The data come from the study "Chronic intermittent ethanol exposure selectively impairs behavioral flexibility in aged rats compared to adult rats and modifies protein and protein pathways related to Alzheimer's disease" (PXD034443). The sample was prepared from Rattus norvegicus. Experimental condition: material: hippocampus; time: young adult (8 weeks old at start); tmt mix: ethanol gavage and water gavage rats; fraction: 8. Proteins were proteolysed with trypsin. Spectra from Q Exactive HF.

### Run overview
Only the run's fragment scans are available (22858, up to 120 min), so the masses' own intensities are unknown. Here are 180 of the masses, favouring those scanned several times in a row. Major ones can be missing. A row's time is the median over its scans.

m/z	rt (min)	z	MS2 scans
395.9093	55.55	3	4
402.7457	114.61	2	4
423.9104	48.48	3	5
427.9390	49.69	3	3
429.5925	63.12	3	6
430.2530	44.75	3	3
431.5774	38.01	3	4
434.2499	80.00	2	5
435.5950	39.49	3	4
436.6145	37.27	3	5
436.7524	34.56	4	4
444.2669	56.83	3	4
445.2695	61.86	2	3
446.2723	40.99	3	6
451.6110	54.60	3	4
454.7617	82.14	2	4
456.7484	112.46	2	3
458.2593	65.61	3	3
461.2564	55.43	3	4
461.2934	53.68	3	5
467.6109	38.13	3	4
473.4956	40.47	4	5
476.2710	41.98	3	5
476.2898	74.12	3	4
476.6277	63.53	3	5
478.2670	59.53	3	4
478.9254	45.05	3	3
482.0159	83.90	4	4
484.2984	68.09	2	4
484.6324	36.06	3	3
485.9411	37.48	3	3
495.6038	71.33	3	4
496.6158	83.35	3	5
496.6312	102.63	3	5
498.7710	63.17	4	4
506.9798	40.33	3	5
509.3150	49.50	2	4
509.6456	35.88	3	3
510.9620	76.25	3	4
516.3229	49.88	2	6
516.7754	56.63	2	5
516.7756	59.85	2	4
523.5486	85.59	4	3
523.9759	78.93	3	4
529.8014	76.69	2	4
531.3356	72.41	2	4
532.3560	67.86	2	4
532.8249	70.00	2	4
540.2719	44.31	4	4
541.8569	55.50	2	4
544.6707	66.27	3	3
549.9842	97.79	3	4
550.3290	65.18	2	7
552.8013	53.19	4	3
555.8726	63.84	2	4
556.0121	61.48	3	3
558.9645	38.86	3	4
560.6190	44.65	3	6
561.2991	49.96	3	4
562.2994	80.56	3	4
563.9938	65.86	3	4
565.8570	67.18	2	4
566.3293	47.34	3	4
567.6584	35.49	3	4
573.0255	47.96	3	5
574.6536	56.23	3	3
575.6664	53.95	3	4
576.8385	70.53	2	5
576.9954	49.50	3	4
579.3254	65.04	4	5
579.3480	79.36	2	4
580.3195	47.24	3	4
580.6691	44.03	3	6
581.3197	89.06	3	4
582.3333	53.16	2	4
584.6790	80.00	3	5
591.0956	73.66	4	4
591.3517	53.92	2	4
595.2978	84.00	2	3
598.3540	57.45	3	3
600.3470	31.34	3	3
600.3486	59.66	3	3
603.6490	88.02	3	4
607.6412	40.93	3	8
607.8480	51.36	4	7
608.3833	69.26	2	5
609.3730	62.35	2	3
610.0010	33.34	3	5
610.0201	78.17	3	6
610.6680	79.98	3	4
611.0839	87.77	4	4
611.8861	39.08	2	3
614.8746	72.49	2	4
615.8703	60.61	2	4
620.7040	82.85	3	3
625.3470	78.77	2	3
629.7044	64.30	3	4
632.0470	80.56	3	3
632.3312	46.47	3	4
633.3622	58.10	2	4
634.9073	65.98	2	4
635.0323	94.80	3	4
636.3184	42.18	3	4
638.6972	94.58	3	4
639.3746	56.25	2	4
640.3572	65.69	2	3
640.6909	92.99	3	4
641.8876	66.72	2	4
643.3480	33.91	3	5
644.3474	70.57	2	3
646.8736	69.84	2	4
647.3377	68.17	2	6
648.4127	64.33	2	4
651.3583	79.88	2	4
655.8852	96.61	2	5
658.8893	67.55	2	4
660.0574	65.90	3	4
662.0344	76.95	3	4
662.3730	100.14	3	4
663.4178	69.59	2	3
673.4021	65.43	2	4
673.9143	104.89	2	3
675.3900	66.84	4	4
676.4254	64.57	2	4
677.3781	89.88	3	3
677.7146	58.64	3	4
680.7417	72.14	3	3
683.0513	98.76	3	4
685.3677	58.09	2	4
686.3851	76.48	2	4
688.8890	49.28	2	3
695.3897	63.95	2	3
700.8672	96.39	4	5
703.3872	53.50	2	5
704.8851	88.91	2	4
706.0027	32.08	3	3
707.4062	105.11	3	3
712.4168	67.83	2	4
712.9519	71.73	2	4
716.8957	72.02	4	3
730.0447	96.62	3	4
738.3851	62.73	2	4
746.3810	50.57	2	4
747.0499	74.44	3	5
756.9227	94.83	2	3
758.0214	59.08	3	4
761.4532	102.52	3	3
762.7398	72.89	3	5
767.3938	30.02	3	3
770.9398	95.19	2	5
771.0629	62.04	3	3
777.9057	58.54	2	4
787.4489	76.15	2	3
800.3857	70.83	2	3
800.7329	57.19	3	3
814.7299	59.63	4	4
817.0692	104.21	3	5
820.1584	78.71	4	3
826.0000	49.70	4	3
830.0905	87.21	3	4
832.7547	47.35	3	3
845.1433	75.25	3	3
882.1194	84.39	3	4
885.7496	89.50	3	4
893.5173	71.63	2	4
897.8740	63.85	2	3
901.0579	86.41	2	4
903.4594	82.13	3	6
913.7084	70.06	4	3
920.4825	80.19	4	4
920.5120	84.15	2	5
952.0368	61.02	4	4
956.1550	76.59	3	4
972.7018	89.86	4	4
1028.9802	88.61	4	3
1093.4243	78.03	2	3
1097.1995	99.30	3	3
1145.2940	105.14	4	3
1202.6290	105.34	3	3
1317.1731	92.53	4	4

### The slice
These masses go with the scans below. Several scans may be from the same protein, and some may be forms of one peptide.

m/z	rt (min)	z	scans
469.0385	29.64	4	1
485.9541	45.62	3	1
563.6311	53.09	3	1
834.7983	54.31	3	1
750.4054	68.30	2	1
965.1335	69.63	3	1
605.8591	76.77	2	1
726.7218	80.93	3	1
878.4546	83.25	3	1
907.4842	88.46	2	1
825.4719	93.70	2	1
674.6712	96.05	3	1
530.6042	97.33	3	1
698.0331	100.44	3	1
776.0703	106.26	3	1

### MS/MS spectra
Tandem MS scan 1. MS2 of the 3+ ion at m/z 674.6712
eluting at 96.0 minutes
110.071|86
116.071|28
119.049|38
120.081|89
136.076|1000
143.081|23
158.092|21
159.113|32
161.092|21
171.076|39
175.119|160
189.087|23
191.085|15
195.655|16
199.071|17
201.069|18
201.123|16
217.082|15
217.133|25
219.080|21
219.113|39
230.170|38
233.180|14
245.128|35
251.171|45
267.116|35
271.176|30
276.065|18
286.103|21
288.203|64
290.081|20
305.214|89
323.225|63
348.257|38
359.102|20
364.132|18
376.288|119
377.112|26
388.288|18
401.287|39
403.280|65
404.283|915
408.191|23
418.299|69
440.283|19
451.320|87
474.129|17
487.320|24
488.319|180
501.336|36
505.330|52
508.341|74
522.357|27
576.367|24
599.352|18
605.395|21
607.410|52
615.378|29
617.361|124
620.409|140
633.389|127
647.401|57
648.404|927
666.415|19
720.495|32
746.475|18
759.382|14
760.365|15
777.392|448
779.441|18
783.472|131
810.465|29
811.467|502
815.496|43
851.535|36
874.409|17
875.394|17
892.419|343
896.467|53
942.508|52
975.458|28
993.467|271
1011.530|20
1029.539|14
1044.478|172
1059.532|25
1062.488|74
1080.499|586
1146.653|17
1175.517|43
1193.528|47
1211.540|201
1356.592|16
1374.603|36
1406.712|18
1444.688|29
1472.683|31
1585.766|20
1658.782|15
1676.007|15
Call: [TMTpro]-VPFYMSTDC[Carbamidomethyl]ESILR [0.99]
Protein: MAP/microtubule affinity-regulating kinase 4 (Mark4, D4A6T9)
Fragment ions:
120.081 imm(F)
136.076 imm(Y)
158.092 y1-NH3
161.092 internal ST-CO
171.076 internal ST-H2O
175.119 y1
189.087 internal ST
191.085 internal MS-CO
199.071 internal TD-H2O
201.069 internal MS-H2O
201.123 internal SI
217.082 internal TD
217.133 internal PF-CO
219.080 internal MS
245.128 internal PF
271.176 y2-NH3
276.065 internal DC[Carbamidomethyl]
288.203 y2
290.081 internal C[Carbamidomethyl]E
305.214 whole tag
359.102 internal TDC[Carbamidomethyl]-H2O
376.288 a1
377.112 internal TDC[Carbamidomethyl]
401.287 y3
404.283 b1
408.191 internal PFY
488.319 y4
501.336 b2
599.352 y5-H2O
617.361 y5
620.409 a3
648.404 b3
759.382 y6-H2O
760.365 y6-NH3
777.392 y6
783.472 a4
811.467 b4
874.409 y7-H2O
875.394 y7-NH3
892.419 y7
942.508 b5
975.458 y8-H2O
993.467 y8
1011.530 b6-H2O
1029.539 b6
1062.488 y9-H2O
1080.499 y9
1193.528 y10-H2O
1211.540 y10
1356.592 y11-H2O
1374.603 y11

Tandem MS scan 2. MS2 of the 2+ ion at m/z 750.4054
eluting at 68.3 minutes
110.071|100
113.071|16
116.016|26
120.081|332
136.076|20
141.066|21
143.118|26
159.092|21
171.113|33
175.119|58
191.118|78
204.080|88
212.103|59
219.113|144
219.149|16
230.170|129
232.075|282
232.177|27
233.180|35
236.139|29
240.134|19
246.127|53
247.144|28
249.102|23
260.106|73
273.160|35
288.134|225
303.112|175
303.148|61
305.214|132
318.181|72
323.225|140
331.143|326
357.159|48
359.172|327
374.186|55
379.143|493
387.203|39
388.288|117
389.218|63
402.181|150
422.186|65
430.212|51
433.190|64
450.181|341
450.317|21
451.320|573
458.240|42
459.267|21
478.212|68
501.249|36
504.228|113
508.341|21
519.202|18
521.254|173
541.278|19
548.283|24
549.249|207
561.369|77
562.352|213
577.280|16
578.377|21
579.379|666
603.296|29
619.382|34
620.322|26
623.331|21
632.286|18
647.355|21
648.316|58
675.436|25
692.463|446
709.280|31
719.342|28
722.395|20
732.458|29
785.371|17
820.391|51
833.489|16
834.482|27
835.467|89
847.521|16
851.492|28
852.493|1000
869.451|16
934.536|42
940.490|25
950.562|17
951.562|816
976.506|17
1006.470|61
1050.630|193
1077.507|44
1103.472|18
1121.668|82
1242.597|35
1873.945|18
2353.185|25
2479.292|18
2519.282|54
Call: FAC[Carbamidomethyl]AVVC[Carbamidomethyl]IQK[TMTpro] [0.99]
Protein: ATP-binding cassette sub-family E member 1 (Abce1, A6IYH8)
Fragment ions:
120.081 imm(F)
143.118 internal AV-CO
171.113 internal AV
191.118 a2
204.080 internal AC[Carbamidomethyl]-CO
219.113 b2
232.075 internal AC[Carbamidomethyl]
260.106 internal VC[Carbamidomethyl]
303.112 internal AC[Carbamidomethyl]A
305.214 whole tag
331.143 internal C[Carbamidomethyl]AV
359.172 internal VVC[Carbamidomethyl]
379.143 b3
402.181 internal C[Carbamidomethyl]IQ
422.186 a4
430.212 internal C[Carbamidomethyl]AVV
450.181 b4
451.320 y1
501.249 internal VC[Carbamidomethyl]IQ
521.254 a5
549.249 b5
561.369 y2-H2O
562.352 y2-NH3
579.379 y2
620.322 a6
648.316 b6
675.436 y3-NH3
692.463 y3
834.482 y4-H2O
835.467 y4-NH3
852.493 y4
934.536 y5-NH3
951.562 y5
1050.630 y6
1121.668 y7

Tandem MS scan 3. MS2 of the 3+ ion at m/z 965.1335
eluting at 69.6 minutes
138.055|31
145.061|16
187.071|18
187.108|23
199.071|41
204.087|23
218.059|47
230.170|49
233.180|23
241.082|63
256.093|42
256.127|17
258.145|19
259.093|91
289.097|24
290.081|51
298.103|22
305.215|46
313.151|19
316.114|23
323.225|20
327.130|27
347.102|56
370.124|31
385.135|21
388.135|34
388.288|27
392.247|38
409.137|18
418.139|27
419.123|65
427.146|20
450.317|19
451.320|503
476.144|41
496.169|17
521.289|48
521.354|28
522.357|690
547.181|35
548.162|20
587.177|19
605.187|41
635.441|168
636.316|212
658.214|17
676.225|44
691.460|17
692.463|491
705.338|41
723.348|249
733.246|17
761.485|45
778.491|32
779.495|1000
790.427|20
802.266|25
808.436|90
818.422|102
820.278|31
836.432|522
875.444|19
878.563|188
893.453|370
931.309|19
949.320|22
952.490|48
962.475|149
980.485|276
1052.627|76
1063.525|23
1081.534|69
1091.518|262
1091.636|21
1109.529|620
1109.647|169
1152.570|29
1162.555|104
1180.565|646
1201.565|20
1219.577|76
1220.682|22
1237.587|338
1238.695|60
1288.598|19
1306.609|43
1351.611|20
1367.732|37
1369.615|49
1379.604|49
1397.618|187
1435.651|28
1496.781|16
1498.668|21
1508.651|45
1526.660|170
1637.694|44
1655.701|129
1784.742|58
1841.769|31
Call: [TMTpro]-SEDSLGSEAGC[Carbamidomethyl]EEEGSSVSGLAK[TMTpro] [0.99]
Protein: Clustered mitochondria protein homolog (Cluh, A0A0U1RRV5)
Fragment ions:
145.061 internal GS
187.071 internal EG
187.108 internal SV
218.059 internal GC[Carbamidomethyl]
241.082 internal EE-H2O
258.145 internal SLG
259.093 internal EE
289.097 internal AGC[Carbamidomethyl]
290.081 internal C[Carbamidomethyl]E
298.103 internal EEG-H2O
305.215 whole tag
316.114 internal EEG
347.102 internal GC[Carbamidomethyl]E
370.124 internal EEE-H2O
388.135 internal EEE
392.247 b1
418.139 internal EAGC[Carbamidomethyl]
419.123 internal C[Carbamidomethyl]EE
451.320 y1
476.144 internal GC[Carbamidomethyl]EE
521.289 b2
522.357 y2
548.162 internal C[Carbamidomethyl]EEE
635.441 y3
636.316 b3
692.463 y4
705.338 b4-H2O
723.348 b4
761.485 y5-H2O
779.495 y5
808.436 a5
818.422 b5-H2O
836.432 b5
875.444 b6-H2O
878.563 y6
893.453 b6
952.490 a7
962.475 b7-H2O
980.485 b7
1052.627 y8
1081.534 a8
1091.518 b8-H2O
1091.636 y9-H2O
1109.529 b8
1109.647 y9
1152.570 a9
1162.555 b9-H2O
1180.565 b9
1219.577 b10-H2O
1220.682 y10-H2O
1237.587 b10
1238.695 y10
1367.732 y11
1369.615 a11
1379.604 b11-H2O
1397.618 b11
1496.781 y12
1498.668 a12
1508.651 b12-H2O
1526.660 b12
1637.694 b13-H2O
1655.701 b13
1784.742 b14
1841.769 b15

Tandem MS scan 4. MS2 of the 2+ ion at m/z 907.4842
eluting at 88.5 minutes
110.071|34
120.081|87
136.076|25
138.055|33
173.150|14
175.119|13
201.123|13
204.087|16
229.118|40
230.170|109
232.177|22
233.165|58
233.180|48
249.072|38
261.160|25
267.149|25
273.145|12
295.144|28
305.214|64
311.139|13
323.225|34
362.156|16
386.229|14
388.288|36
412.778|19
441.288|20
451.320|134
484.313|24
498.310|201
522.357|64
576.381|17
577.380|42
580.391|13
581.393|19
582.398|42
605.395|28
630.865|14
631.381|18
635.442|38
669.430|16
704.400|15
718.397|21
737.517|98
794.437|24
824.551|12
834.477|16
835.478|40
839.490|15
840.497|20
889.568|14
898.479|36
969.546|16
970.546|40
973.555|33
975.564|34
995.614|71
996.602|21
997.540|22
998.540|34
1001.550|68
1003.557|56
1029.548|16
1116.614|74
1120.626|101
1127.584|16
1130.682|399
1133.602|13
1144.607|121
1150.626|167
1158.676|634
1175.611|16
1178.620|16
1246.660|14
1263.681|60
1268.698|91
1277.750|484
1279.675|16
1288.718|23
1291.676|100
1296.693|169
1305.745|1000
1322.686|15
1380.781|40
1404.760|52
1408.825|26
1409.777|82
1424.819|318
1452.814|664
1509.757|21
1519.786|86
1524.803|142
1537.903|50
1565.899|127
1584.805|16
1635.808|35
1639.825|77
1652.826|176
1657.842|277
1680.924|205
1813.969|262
Call: [TMTpro]-K[TMTpro]SGNYFFLDD [0.99]
Protein: ATP-binding cassette sub-family E member 1 (Abce1, A6IYH8)
Fragment ions:
120.081 imm(F)
136.076 imm(Y)
249.072 y2
305.214 whole tag
362.156 y3
718.397 b7-NH3^2+
737.517 b1
824.551 b2
898.479 precursor-H2O^2+
995.614 b4
1130.682 a5
1158.676 b5
1277.750 a6
1288.718 b6-NH3
1305.745 b6
1424.819 a7
1452.814 b7
1537.903 a8
1565.899 b8
1680.924 b9
1813.969 precursor

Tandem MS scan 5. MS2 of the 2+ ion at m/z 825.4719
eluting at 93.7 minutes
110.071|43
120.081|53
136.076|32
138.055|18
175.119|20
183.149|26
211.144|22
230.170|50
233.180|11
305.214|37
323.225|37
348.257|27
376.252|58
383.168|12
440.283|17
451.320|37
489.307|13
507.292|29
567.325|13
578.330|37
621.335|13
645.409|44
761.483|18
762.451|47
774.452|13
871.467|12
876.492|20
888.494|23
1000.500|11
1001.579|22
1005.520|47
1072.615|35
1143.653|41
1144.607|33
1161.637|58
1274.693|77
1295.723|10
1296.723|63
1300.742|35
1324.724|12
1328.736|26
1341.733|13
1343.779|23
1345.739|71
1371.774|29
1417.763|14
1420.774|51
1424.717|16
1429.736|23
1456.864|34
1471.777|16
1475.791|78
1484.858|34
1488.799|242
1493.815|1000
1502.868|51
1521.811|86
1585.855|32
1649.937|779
Call: [TMTpro]-AMAAINERPIIF [0.99]
Protein: Malic enzyme (Me2, A0A0G2K502)
Fragment ions:
120.081 imm(F)
305.214 whole tag
348.257 a1
376.252 b1
489.307 y4
507.292 b2
578.330 b3
621.335 b9-NH3^2+
645.409 y5
762.451 b5
774.452 y6
871.467 y7-NH3
876.492 b6
888.494 y7
1001.579 y8
1072.615 y9
1143.653 y10
1144.607 b8-NH3
1161.637 b8
1274.693 y11
1343.779 a10
1371.774 b10
1456.864 a11
1484.858 b11
1649.937 precursor

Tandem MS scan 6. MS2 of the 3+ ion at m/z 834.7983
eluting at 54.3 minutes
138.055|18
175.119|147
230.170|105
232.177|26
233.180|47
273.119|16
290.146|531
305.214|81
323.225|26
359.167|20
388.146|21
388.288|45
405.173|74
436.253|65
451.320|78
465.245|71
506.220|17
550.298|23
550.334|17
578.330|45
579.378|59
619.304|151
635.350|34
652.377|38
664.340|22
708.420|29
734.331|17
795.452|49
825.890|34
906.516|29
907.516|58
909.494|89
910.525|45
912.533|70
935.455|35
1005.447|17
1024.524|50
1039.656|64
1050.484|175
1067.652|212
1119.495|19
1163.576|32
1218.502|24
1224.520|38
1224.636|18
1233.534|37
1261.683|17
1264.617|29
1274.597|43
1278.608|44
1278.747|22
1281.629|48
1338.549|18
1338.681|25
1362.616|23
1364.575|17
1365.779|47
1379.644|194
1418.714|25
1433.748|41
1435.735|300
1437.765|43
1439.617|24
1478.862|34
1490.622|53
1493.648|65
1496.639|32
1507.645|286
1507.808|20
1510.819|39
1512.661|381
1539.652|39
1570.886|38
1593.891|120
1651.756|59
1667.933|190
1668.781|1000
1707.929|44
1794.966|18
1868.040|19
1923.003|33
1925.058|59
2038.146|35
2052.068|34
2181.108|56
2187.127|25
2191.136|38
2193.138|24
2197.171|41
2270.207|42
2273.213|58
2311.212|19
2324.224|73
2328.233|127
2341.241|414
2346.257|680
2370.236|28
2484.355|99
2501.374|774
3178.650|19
Call: [TMTpro]-C[Carbamidomethyl]IGK[TMTpro]PGGSLDNSEQK[TMTpro] [0.99]
Protein: Mitochondrial import inner membrane translocase subunit Tim13 (Timm13, P62076)
Fragment ions:
305.214 whole tag
451.320 y1
465.245 b1
550.334 a2
578.330 b2
579.378 y2
635.350 b3
708.420 y3
795.452 y4
909.494 y5
1024.524 y6
1039.656 a4
1067.652 b4
1224.636 y8
1278.747 b7
1338.681 y10
1365.779 b8
1418.714 y11-NH3
1435.735 y11
1478.862 b9
1593.891 b10
1707.929 b11
1794.966 b12
1868.040 y12
1925.058 y13
2038.146 y14
2052.068 b14

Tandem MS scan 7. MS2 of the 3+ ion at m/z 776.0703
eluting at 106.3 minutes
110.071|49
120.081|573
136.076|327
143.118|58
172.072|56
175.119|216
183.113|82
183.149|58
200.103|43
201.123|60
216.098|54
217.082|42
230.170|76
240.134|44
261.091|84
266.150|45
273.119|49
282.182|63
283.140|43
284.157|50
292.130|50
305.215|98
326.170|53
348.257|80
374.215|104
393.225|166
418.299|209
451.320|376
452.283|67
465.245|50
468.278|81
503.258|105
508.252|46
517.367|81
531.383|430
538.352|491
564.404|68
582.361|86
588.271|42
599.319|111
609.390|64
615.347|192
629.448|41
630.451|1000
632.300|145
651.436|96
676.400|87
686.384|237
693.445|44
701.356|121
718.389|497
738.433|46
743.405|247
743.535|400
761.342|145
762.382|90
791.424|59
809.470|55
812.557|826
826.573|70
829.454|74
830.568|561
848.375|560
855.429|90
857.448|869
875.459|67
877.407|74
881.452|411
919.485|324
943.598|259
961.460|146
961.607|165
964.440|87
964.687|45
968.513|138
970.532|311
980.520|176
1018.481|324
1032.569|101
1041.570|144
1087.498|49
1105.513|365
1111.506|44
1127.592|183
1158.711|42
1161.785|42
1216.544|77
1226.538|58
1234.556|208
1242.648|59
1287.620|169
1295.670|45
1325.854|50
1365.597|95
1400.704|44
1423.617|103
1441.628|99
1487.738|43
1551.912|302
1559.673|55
Call: [TMTpro]-LIVISMMESGLSEEEAQR [0.99]
Protein: Malic enzyme (Me2, A0A0G2K502)
Fragment ions:
175.119 y1
305.215 whole tag
374.215 y3
418.299 b1
503.258 y4
531.383 b2
630.451 b3
632.300 y5
743.535 b4
761.342 y6
812.557 b5-H2O
830.568 b5
848.375 y7
943.598 b6-H2O
961.460 y8
961.607 b6
1018.481 y9
1087.498 y10-H2O
1105.513 y10
1216.544 y11-H2O
1234.556 y11
1365.597 y12

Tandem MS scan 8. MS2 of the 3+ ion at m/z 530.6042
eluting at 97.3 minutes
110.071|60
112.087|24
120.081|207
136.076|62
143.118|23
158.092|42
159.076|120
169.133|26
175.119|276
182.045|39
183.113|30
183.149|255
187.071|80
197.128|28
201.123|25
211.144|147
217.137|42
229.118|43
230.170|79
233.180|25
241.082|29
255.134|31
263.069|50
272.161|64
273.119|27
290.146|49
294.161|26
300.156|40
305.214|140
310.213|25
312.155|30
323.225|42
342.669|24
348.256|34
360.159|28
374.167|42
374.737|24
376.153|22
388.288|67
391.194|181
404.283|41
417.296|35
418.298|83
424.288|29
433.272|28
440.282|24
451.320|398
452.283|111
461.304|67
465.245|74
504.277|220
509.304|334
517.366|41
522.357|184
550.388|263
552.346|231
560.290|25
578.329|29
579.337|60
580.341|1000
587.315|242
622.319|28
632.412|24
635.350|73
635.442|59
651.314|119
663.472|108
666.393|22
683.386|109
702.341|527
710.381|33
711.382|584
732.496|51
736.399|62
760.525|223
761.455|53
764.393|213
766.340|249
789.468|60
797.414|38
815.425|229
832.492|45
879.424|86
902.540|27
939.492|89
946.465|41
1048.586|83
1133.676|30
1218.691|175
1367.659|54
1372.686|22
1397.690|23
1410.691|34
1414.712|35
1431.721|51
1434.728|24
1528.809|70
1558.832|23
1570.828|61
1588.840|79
Call: [TMTpro]-FGAMLDM[Oxidation]LTDR [0.99]
Protein: CDP-diacylglycerol--inositol 3-phosphatidyltransferase (Cdipt, P70500)
Fragment ions:
112.087 imm(R-NH3)
120.081 imm(F)
158.092 y1-NH3
175.119 y1
273.119 y2-NH3
290.146 y2
305.214 whole tag
360.159 internal MLD
374.167 y3-NH3
376.153 internal LDM[Oxidation]
391.194 y3
424.288 a1
452.283 b1
504.277 y4
509.304 b2
552.346 a3
580.341 b3
587.315 y5-CH4SO
651.314 y5
683.386 a4
702.341 y6-CH4SO
711.382 b4
766.340 y6
815.425 y7-CH4SO
879.424 y7
939.492 b6
946.465 y8-CH4SO

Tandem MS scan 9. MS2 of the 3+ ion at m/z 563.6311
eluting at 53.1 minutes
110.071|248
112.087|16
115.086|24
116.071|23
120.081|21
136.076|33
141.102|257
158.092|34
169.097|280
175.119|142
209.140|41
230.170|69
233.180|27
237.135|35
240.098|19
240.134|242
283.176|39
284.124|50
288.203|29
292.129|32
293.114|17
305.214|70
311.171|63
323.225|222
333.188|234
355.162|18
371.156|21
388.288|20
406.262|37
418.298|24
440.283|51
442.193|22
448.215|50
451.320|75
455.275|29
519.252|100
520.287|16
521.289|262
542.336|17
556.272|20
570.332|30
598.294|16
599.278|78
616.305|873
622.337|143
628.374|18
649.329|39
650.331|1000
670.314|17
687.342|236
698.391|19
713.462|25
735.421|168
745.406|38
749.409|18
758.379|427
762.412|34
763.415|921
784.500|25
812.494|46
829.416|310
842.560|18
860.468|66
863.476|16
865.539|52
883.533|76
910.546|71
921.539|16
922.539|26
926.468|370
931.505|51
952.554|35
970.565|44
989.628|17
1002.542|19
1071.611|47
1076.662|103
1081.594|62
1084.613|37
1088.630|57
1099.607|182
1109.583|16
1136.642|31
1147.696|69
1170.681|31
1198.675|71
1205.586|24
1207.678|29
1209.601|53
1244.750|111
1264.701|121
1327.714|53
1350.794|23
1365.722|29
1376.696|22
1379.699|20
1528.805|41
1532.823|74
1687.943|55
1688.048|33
Call: [TMTpro]-TDELPAAAPADSAR [0.99]
Protein: Clustered mitochondria protein homolog (Cluh, A0A0U1RRV5)
Fragment ions:
112.087 imm(R-NH3)
141.102 internal PA-CO
158.092 y1-NH3
169.097 internal PA
175.119 y1
240.134 internal PAA
284.124 internal PAD
305.214 whole tag
311.171 internal PAAA
333.188 y3
355.162 internal APAD
371.156 internal PADS
406.262 b1
442.193 internal PADSA
448.215 y4
519.252 y5
521.289 b2
598.294 y6-H2O
599.278 y6-NH3
616.305 y6
622.337 a3
650.331 b3
670.314 y7-NH3
687.342 y7
735.421 a4
745.406 b4-H2O
758.379 y8
763.415 b4
829.416 y9
860.468 b5
926.468 y10
931.505 b6
1002.542 b7

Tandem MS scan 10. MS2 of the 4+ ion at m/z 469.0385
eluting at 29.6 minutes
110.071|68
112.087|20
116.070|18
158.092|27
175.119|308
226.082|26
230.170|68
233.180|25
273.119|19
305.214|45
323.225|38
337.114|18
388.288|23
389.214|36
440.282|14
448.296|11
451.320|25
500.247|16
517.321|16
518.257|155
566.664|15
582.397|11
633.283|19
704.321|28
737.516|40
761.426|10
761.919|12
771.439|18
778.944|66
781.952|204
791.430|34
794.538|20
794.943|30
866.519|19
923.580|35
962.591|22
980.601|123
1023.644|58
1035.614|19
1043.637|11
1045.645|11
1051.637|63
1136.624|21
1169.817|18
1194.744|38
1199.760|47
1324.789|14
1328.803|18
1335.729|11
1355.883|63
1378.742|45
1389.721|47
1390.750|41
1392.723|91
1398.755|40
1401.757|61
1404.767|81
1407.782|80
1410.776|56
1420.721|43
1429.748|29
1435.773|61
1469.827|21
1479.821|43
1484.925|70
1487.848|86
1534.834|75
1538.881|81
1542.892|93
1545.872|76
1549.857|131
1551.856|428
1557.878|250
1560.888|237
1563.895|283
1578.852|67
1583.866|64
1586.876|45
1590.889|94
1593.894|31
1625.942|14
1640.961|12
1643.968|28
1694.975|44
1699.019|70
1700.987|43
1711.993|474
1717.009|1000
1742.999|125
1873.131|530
Call: [TMTpro]-K[TMTpro]K[TMTpro]AN[Deamidated]EVDR [0.90]
Protein: Ribose-phosphate pyrophosphokinase 1 (Prps1, P60892) (or a close relative)
Fragment ions:
112.087 imm(R-NH3)
158.092 y1-NH3
175.119 y1
273.119 y2-NH3
305.214 whole tag
389.214 y3
500.247 y4-H2O
518.257 y4
633.283 y5
704.321 y6
737.516 b1
1136.624 y7
1169.817 b2
1355.883 b4
1484.925 b5
1699.019 b7
1873.131 precursor

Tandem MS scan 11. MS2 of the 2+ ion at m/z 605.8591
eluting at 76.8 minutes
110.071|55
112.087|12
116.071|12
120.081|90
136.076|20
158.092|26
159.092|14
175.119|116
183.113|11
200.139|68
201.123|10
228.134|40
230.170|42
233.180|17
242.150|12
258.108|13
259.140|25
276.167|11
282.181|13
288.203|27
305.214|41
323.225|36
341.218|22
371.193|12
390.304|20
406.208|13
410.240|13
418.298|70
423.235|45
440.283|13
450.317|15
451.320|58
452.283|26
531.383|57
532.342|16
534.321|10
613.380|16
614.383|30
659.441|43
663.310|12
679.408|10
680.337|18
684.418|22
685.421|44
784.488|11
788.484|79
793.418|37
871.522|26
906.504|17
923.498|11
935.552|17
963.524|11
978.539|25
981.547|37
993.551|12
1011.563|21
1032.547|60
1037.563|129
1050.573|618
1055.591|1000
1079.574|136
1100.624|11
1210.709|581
Call: [TMTpro]-LIQEFTR [0.99]
Protein: Nucleotidyltransferase MB21D2 (Mb21d2, D4ACS3)
Fragment ions:
112.087 imm(R-NH3)
120.081 imm(F)
158.092 y1-NH3
175.119 y1
259.140 y2-NH3
276.167 y2
305.214 whole tag
390.304 a1
406.208 y3-NH3
418.298 b1
423.235 y3
531.383 b2
659.441 b3
663.310 y5-NH3
680.337 y5
788.484 b4
793.418 y6
935.552 b5
1210.709 precursor

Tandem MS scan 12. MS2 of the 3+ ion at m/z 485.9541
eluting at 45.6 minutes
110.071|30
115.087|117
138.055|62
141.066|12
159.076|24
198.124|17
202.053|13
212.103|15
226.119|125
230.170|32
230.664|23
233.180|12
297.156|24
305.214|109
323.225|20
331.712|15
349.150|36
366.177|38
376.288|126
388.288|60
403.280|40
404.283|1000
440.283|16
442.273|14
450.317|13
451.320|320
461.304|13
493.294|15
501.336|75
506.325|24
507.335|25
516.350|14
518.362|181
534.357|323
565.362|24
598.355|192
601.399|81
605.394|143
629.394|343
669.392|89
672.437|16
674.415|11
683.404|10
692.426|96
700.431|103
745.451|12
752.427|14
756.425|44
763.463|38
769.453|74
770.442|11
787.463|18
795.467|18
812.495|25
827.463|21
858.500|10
Call: [TMTpro]-VPQASAM[Oxidation]K[TMTpro] [0.99]
Protein: Adenosylhomocysteinase-like 2 (Ahcyl2, A0A8I6ABA9)
Fragment ions:
141.066 internal AS-H2O
159.076 internal AS
198.124 internal PQ-CO
226.119 internal PQ
297.156 internal PQA
305.214 whole tag
376.288 a1
404.283 b1
451.320 y1
501.336 b2
534.357 y2-CH4SO
598.355 y2
601.399 a3
605.394 y3-CH4SO
629.394 b3
669.392 y3
672.437 a4
683.404 b4-NH3
692.426 y4-CH4SO
700.431 b4
756.425 y4
763.463 y5-CH4SO
769.453 b5-H2O
770.442 b5-NH3
787.463 b5
827.463 y5
858.500 b6

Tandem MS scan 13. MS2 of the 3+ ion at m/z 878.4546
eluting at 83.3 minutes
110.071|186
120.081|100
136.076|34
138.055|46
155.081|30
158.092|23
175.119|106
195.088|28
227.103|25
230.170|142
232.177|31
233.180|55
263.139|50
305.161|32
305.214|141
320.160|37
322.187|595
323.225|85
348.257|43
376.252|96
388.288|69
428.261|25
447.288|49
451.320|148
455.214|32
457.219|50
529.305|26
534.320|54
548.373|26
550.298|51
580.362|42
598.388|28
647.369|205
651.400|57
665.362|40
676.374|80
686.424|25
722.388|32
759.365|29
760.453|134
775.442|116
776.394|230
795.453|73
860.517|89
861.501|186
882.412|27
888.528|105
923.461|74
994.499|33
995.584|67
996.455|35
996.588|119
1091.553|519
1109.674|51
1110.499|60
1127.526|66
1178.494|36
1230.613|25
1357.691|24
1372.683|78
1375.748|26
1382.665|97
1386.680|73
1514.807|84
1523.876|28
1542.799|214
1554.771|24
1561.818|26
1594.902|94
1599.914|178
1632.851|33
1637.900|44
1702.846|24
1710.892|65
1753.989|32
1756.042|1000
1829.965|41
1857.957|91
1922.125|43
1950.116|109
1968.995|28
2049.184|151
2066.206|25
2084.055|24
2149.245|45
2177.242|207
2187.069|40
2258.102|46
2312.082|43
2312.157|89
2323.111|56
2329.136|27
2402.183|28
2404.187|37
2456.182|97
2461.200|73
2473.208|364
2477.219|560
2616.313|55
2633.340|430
Call: [TMTpro]-AASMGC[Carbamidomethyl]NNK[TMTpro]PAFPELDFR [0.99]
Protein: Nucleotidyltransferase MB21D2 (Mb21d2, D4ACS3)
Fragment ions:
120.081 imm(F)
158.092 y1-NH3
175.119 y1
305.161 y2-NH3
305.214 whole tag
322.187 y2
348.257 a1
376.252 b1
447.288 b2
455.214 internal PELD
534.320 b3
550.298 y4
665.362 b4
722.388 b5
759.365 y6-NH3
776.394 y6
882.412 b6
923.461 y7
994.499 y8
996.455 b7
1091.553 y9
1110.499 b8
1514.807 a9
1542.799 b9
1637.900 y11
1710.892 b11
1829.965 a12
1857.957 b12
1968.995 y14
2084.055 b14
2187.069 y16
2258.102 y17
2312.157 b16
2633.340 precursor

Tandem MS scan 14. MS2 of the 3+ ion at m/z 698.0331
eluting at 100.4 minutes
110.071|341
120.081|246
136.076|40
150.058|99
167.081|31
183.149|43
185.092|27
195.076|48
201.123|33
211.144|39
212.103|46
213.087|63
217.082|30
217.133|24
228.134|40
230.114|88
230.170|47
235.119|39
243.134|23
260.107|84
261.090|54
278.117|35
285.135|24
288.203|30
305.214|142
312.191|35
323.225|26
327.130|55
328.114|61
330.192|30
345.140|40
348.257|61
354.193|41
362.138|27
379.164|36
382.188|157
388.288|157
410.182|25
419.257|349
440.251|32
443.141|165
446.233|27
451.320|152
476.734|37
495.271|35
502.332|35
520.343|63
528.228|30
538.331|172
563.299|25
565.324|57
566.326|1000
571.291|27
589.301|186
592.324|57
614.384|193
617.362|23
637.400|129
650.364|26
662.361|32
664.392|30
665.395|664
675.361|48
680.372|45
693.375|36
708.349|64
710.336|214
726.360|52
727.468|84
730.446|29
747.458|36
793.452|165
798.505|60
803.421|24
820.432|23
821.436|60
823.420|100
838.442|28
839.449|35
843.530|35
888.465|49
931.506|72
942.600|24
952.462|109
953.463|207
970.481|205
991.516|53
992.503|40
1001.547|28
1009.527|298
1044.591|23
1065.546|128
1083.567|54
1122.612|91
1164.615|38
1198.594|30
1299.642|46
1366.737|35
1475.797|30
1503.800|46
Call: [TMTpro]-NFVQTDLPFHPLTQM [0.99]
Protein: Sortilin (Sort1, O54861)
Fragment ions:
110.071 imm(H)
120.081 imm(F)
150.058 y1
183.149 internal LP-CO
211.144 internal LP
212.103 internal QT-H2O
217.082 internal TD
228.134 internal VQ
230.114 internal QT
235.119 internal HP
260.107 y2-H2O
261.090 y2-NH3
278.117 y2
285.135 internal FH
305.214 whole tag
312.191 internal PLT
327.130 internal QTD-H2O
345.140 internal QTD
362.138 y3-NH3
379.164 y3
382.188 internal PFH
419.257 b1
440.251 internal PLTQ
476.734 y8-H2O^2+
495.271 internal LPFH
538.331 a2
566.326 b2
571.291 y5-H2O
589.301 y5
592.324 internal PFHPL
637.400 a3
665.395 b3
693.375 internal PFHPLT
708.349 y6-H2O
726.360 y6
793.452 b4
952.462 y8-H2O
953.463 y8-NH3
970.481 y8
991.516 b6-H2O
992.503 b6-NH3
1009.527 b6
1065.546 y9-H2O
1083.567 y9
1122.612 b7
1198.594 y10
1299.642 y11
1366.737 b9
1475.797 a10
1503.800 b10

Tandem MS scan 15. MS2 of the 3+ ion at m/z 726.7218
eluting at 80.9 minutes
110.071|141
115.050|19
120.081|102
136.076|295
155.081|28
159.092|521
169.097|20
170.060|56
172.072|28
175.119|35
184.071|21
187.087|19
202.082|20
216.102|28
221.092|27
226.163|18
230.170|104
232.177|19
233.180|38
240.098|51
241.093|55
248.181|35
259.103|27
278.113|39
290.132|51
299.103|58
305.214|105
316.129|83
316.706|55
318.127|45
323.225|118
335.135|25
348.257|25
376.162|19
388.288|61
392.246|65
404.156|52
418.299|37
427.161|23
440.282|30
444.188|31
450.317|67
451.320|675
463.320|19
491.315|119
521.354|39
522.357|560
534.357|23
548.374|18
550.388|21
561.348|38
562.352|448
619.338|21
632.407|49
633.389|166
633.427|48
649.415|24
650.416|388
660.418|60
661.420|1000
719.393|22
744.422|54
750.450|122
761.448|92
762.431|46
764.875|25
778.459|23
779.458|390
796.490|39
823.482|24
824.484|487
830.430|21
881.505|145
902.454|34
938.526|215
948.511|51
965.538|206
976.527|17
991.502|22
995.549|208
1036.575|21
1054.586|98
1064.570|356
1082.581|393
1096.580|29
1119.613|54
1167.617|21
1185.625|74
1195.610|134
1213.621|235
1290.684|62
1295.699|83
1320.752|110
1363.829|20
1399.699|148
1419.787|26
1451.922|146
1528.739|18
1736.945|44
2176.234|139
Call: [TMTpro]-SVAVYGGGSMWEQAK[TMTpro] [0.99]
Protein: ATP-dependent RNA helicase DDX42 (Ddx42, A0A8I5ZLP6)
Fragment ions:
115.050 internal GG
136.076 imm(Y)
159.092 imm(W)
172.072 internal GGG
184.071 internal GGS-H2O
202.082 internal GGS
221.092 internal YG
226.163 y1^2+
259.103 internal GGGS
278.113 internal YGG
290.132 internal MW-CO
305.214 whole tag
316.129 internal WE
318.127 internal MW
335.135 internal YGGG
392.246 b1
444.188 internal WEQ
451.320 y1
463.320 a2
491.315 b2
522.357 y2
534.357 a3
562.352 b3
632.407 y3-H2O
633.389 y3-NH3
633.427 a4
650.416 y3
661.420 b4
761.448 y4-H2O
762.431 y4-NH3
779.458 y4
796.490 a5
824.484 b5
881.505 b6
938.526 b7
948.511 y5-NH3
965.538 y5
995.549 b8
1054.586 a9
1064.570 b9-H2O
1082.581 b9
1096.580 y6
1185.625 a10
1195.610 b10-H2O
1213.621 b10
1399.699 b11
1528.739 b12

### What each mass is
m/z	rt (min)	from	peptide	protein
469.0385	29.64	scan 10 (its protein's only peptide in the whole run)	[TMTpro]-K[TMTpro]K[TMTpro]AN[Deamidated]EVDR	Prps1 (or a close relative) (rests on one peptide)
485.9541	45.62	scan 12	[TMTpro]-VPQASAM[Oxidation]K[TMTpro]	Ahcyl2
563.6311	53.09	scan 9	[TMTpro]-TDELPAAAPADSAR	Cluh
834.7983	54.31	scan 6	[TMTpro]-C[Carbamidomethyl]IGK[TMTpro]PGGSLDNSEQK[TMTpro]	Timm13
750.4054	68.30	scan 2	FAC[Carbamidomethyl]AVVC[Carbamidomethyl]IQK[TMTpro]	Abce1
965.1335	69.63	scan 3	[TMTpro]-SEDSLGSEAGC[Carbamidomethyl]EEEGSSVSGLAK[TMTpro]	Cluh
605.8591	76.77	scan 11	[TMTpro]-LIQEFTR	Mb21d2
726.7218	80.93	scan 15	[TMTpro]-SVAVYGGGSMWEQAK[TMTpro]	Ddx42
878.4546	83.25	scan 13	[TMTpro]-AASMGC[Carbamidomethyl]NNK[TMTpro]PAFPELDFR	Mb21d2
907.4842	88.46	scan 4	[TMTpro]-K[TMTpro]SGNYFFLDD	Abce1
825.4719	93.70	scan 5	[TMTpro]-AMAAINERPIIF	Me2
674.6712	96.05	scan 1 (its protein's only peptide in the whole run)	[TMTpro]-VPFYMSTDC[Carbamidomethyl]ESILR	Mark4 (rests on one peptide)
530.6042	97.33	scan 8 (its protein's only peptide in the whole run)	[TMTpro]-FGAMLDM[Oxidation]LTDR	Cdipt (rests on one peptide)
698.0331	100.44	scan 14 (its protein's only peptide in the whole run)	[TMTpro]-NFVQTDLPFHPLTQM	Sort1 (rests on one peptide)
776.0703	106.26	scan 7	[TMTpro]-LIVISMMESGLSEEEAQR	Me2

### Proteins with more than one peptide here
- Scans 2 and 4: 2 peptides of ATP-binding cassette sub-family E member 1 (Abce1, A6IYH8). These scans cover residues 225-234 and 590-599 of its 599 residues.
- Scans 3 and 9: 2 peptides of Clustered mitochondria protein homolog (Cluh, A0A0U1RRV5). These scans cover residues 5-18 and 693-715 of its 1349 residues.
- Scans 5 and 7: 2 peptides of Malic enzyme (Me2, A0A0G2K502). These scans cover residues 336-353 and 420-431 of its 598 residues.
- Scans 11 and 13: 2 peptides of Nucleotidyltransferase MB21D2 (Mb21d2, D4ACS3). These scans cover residues 11-28 and 39-45 of its 491 residues.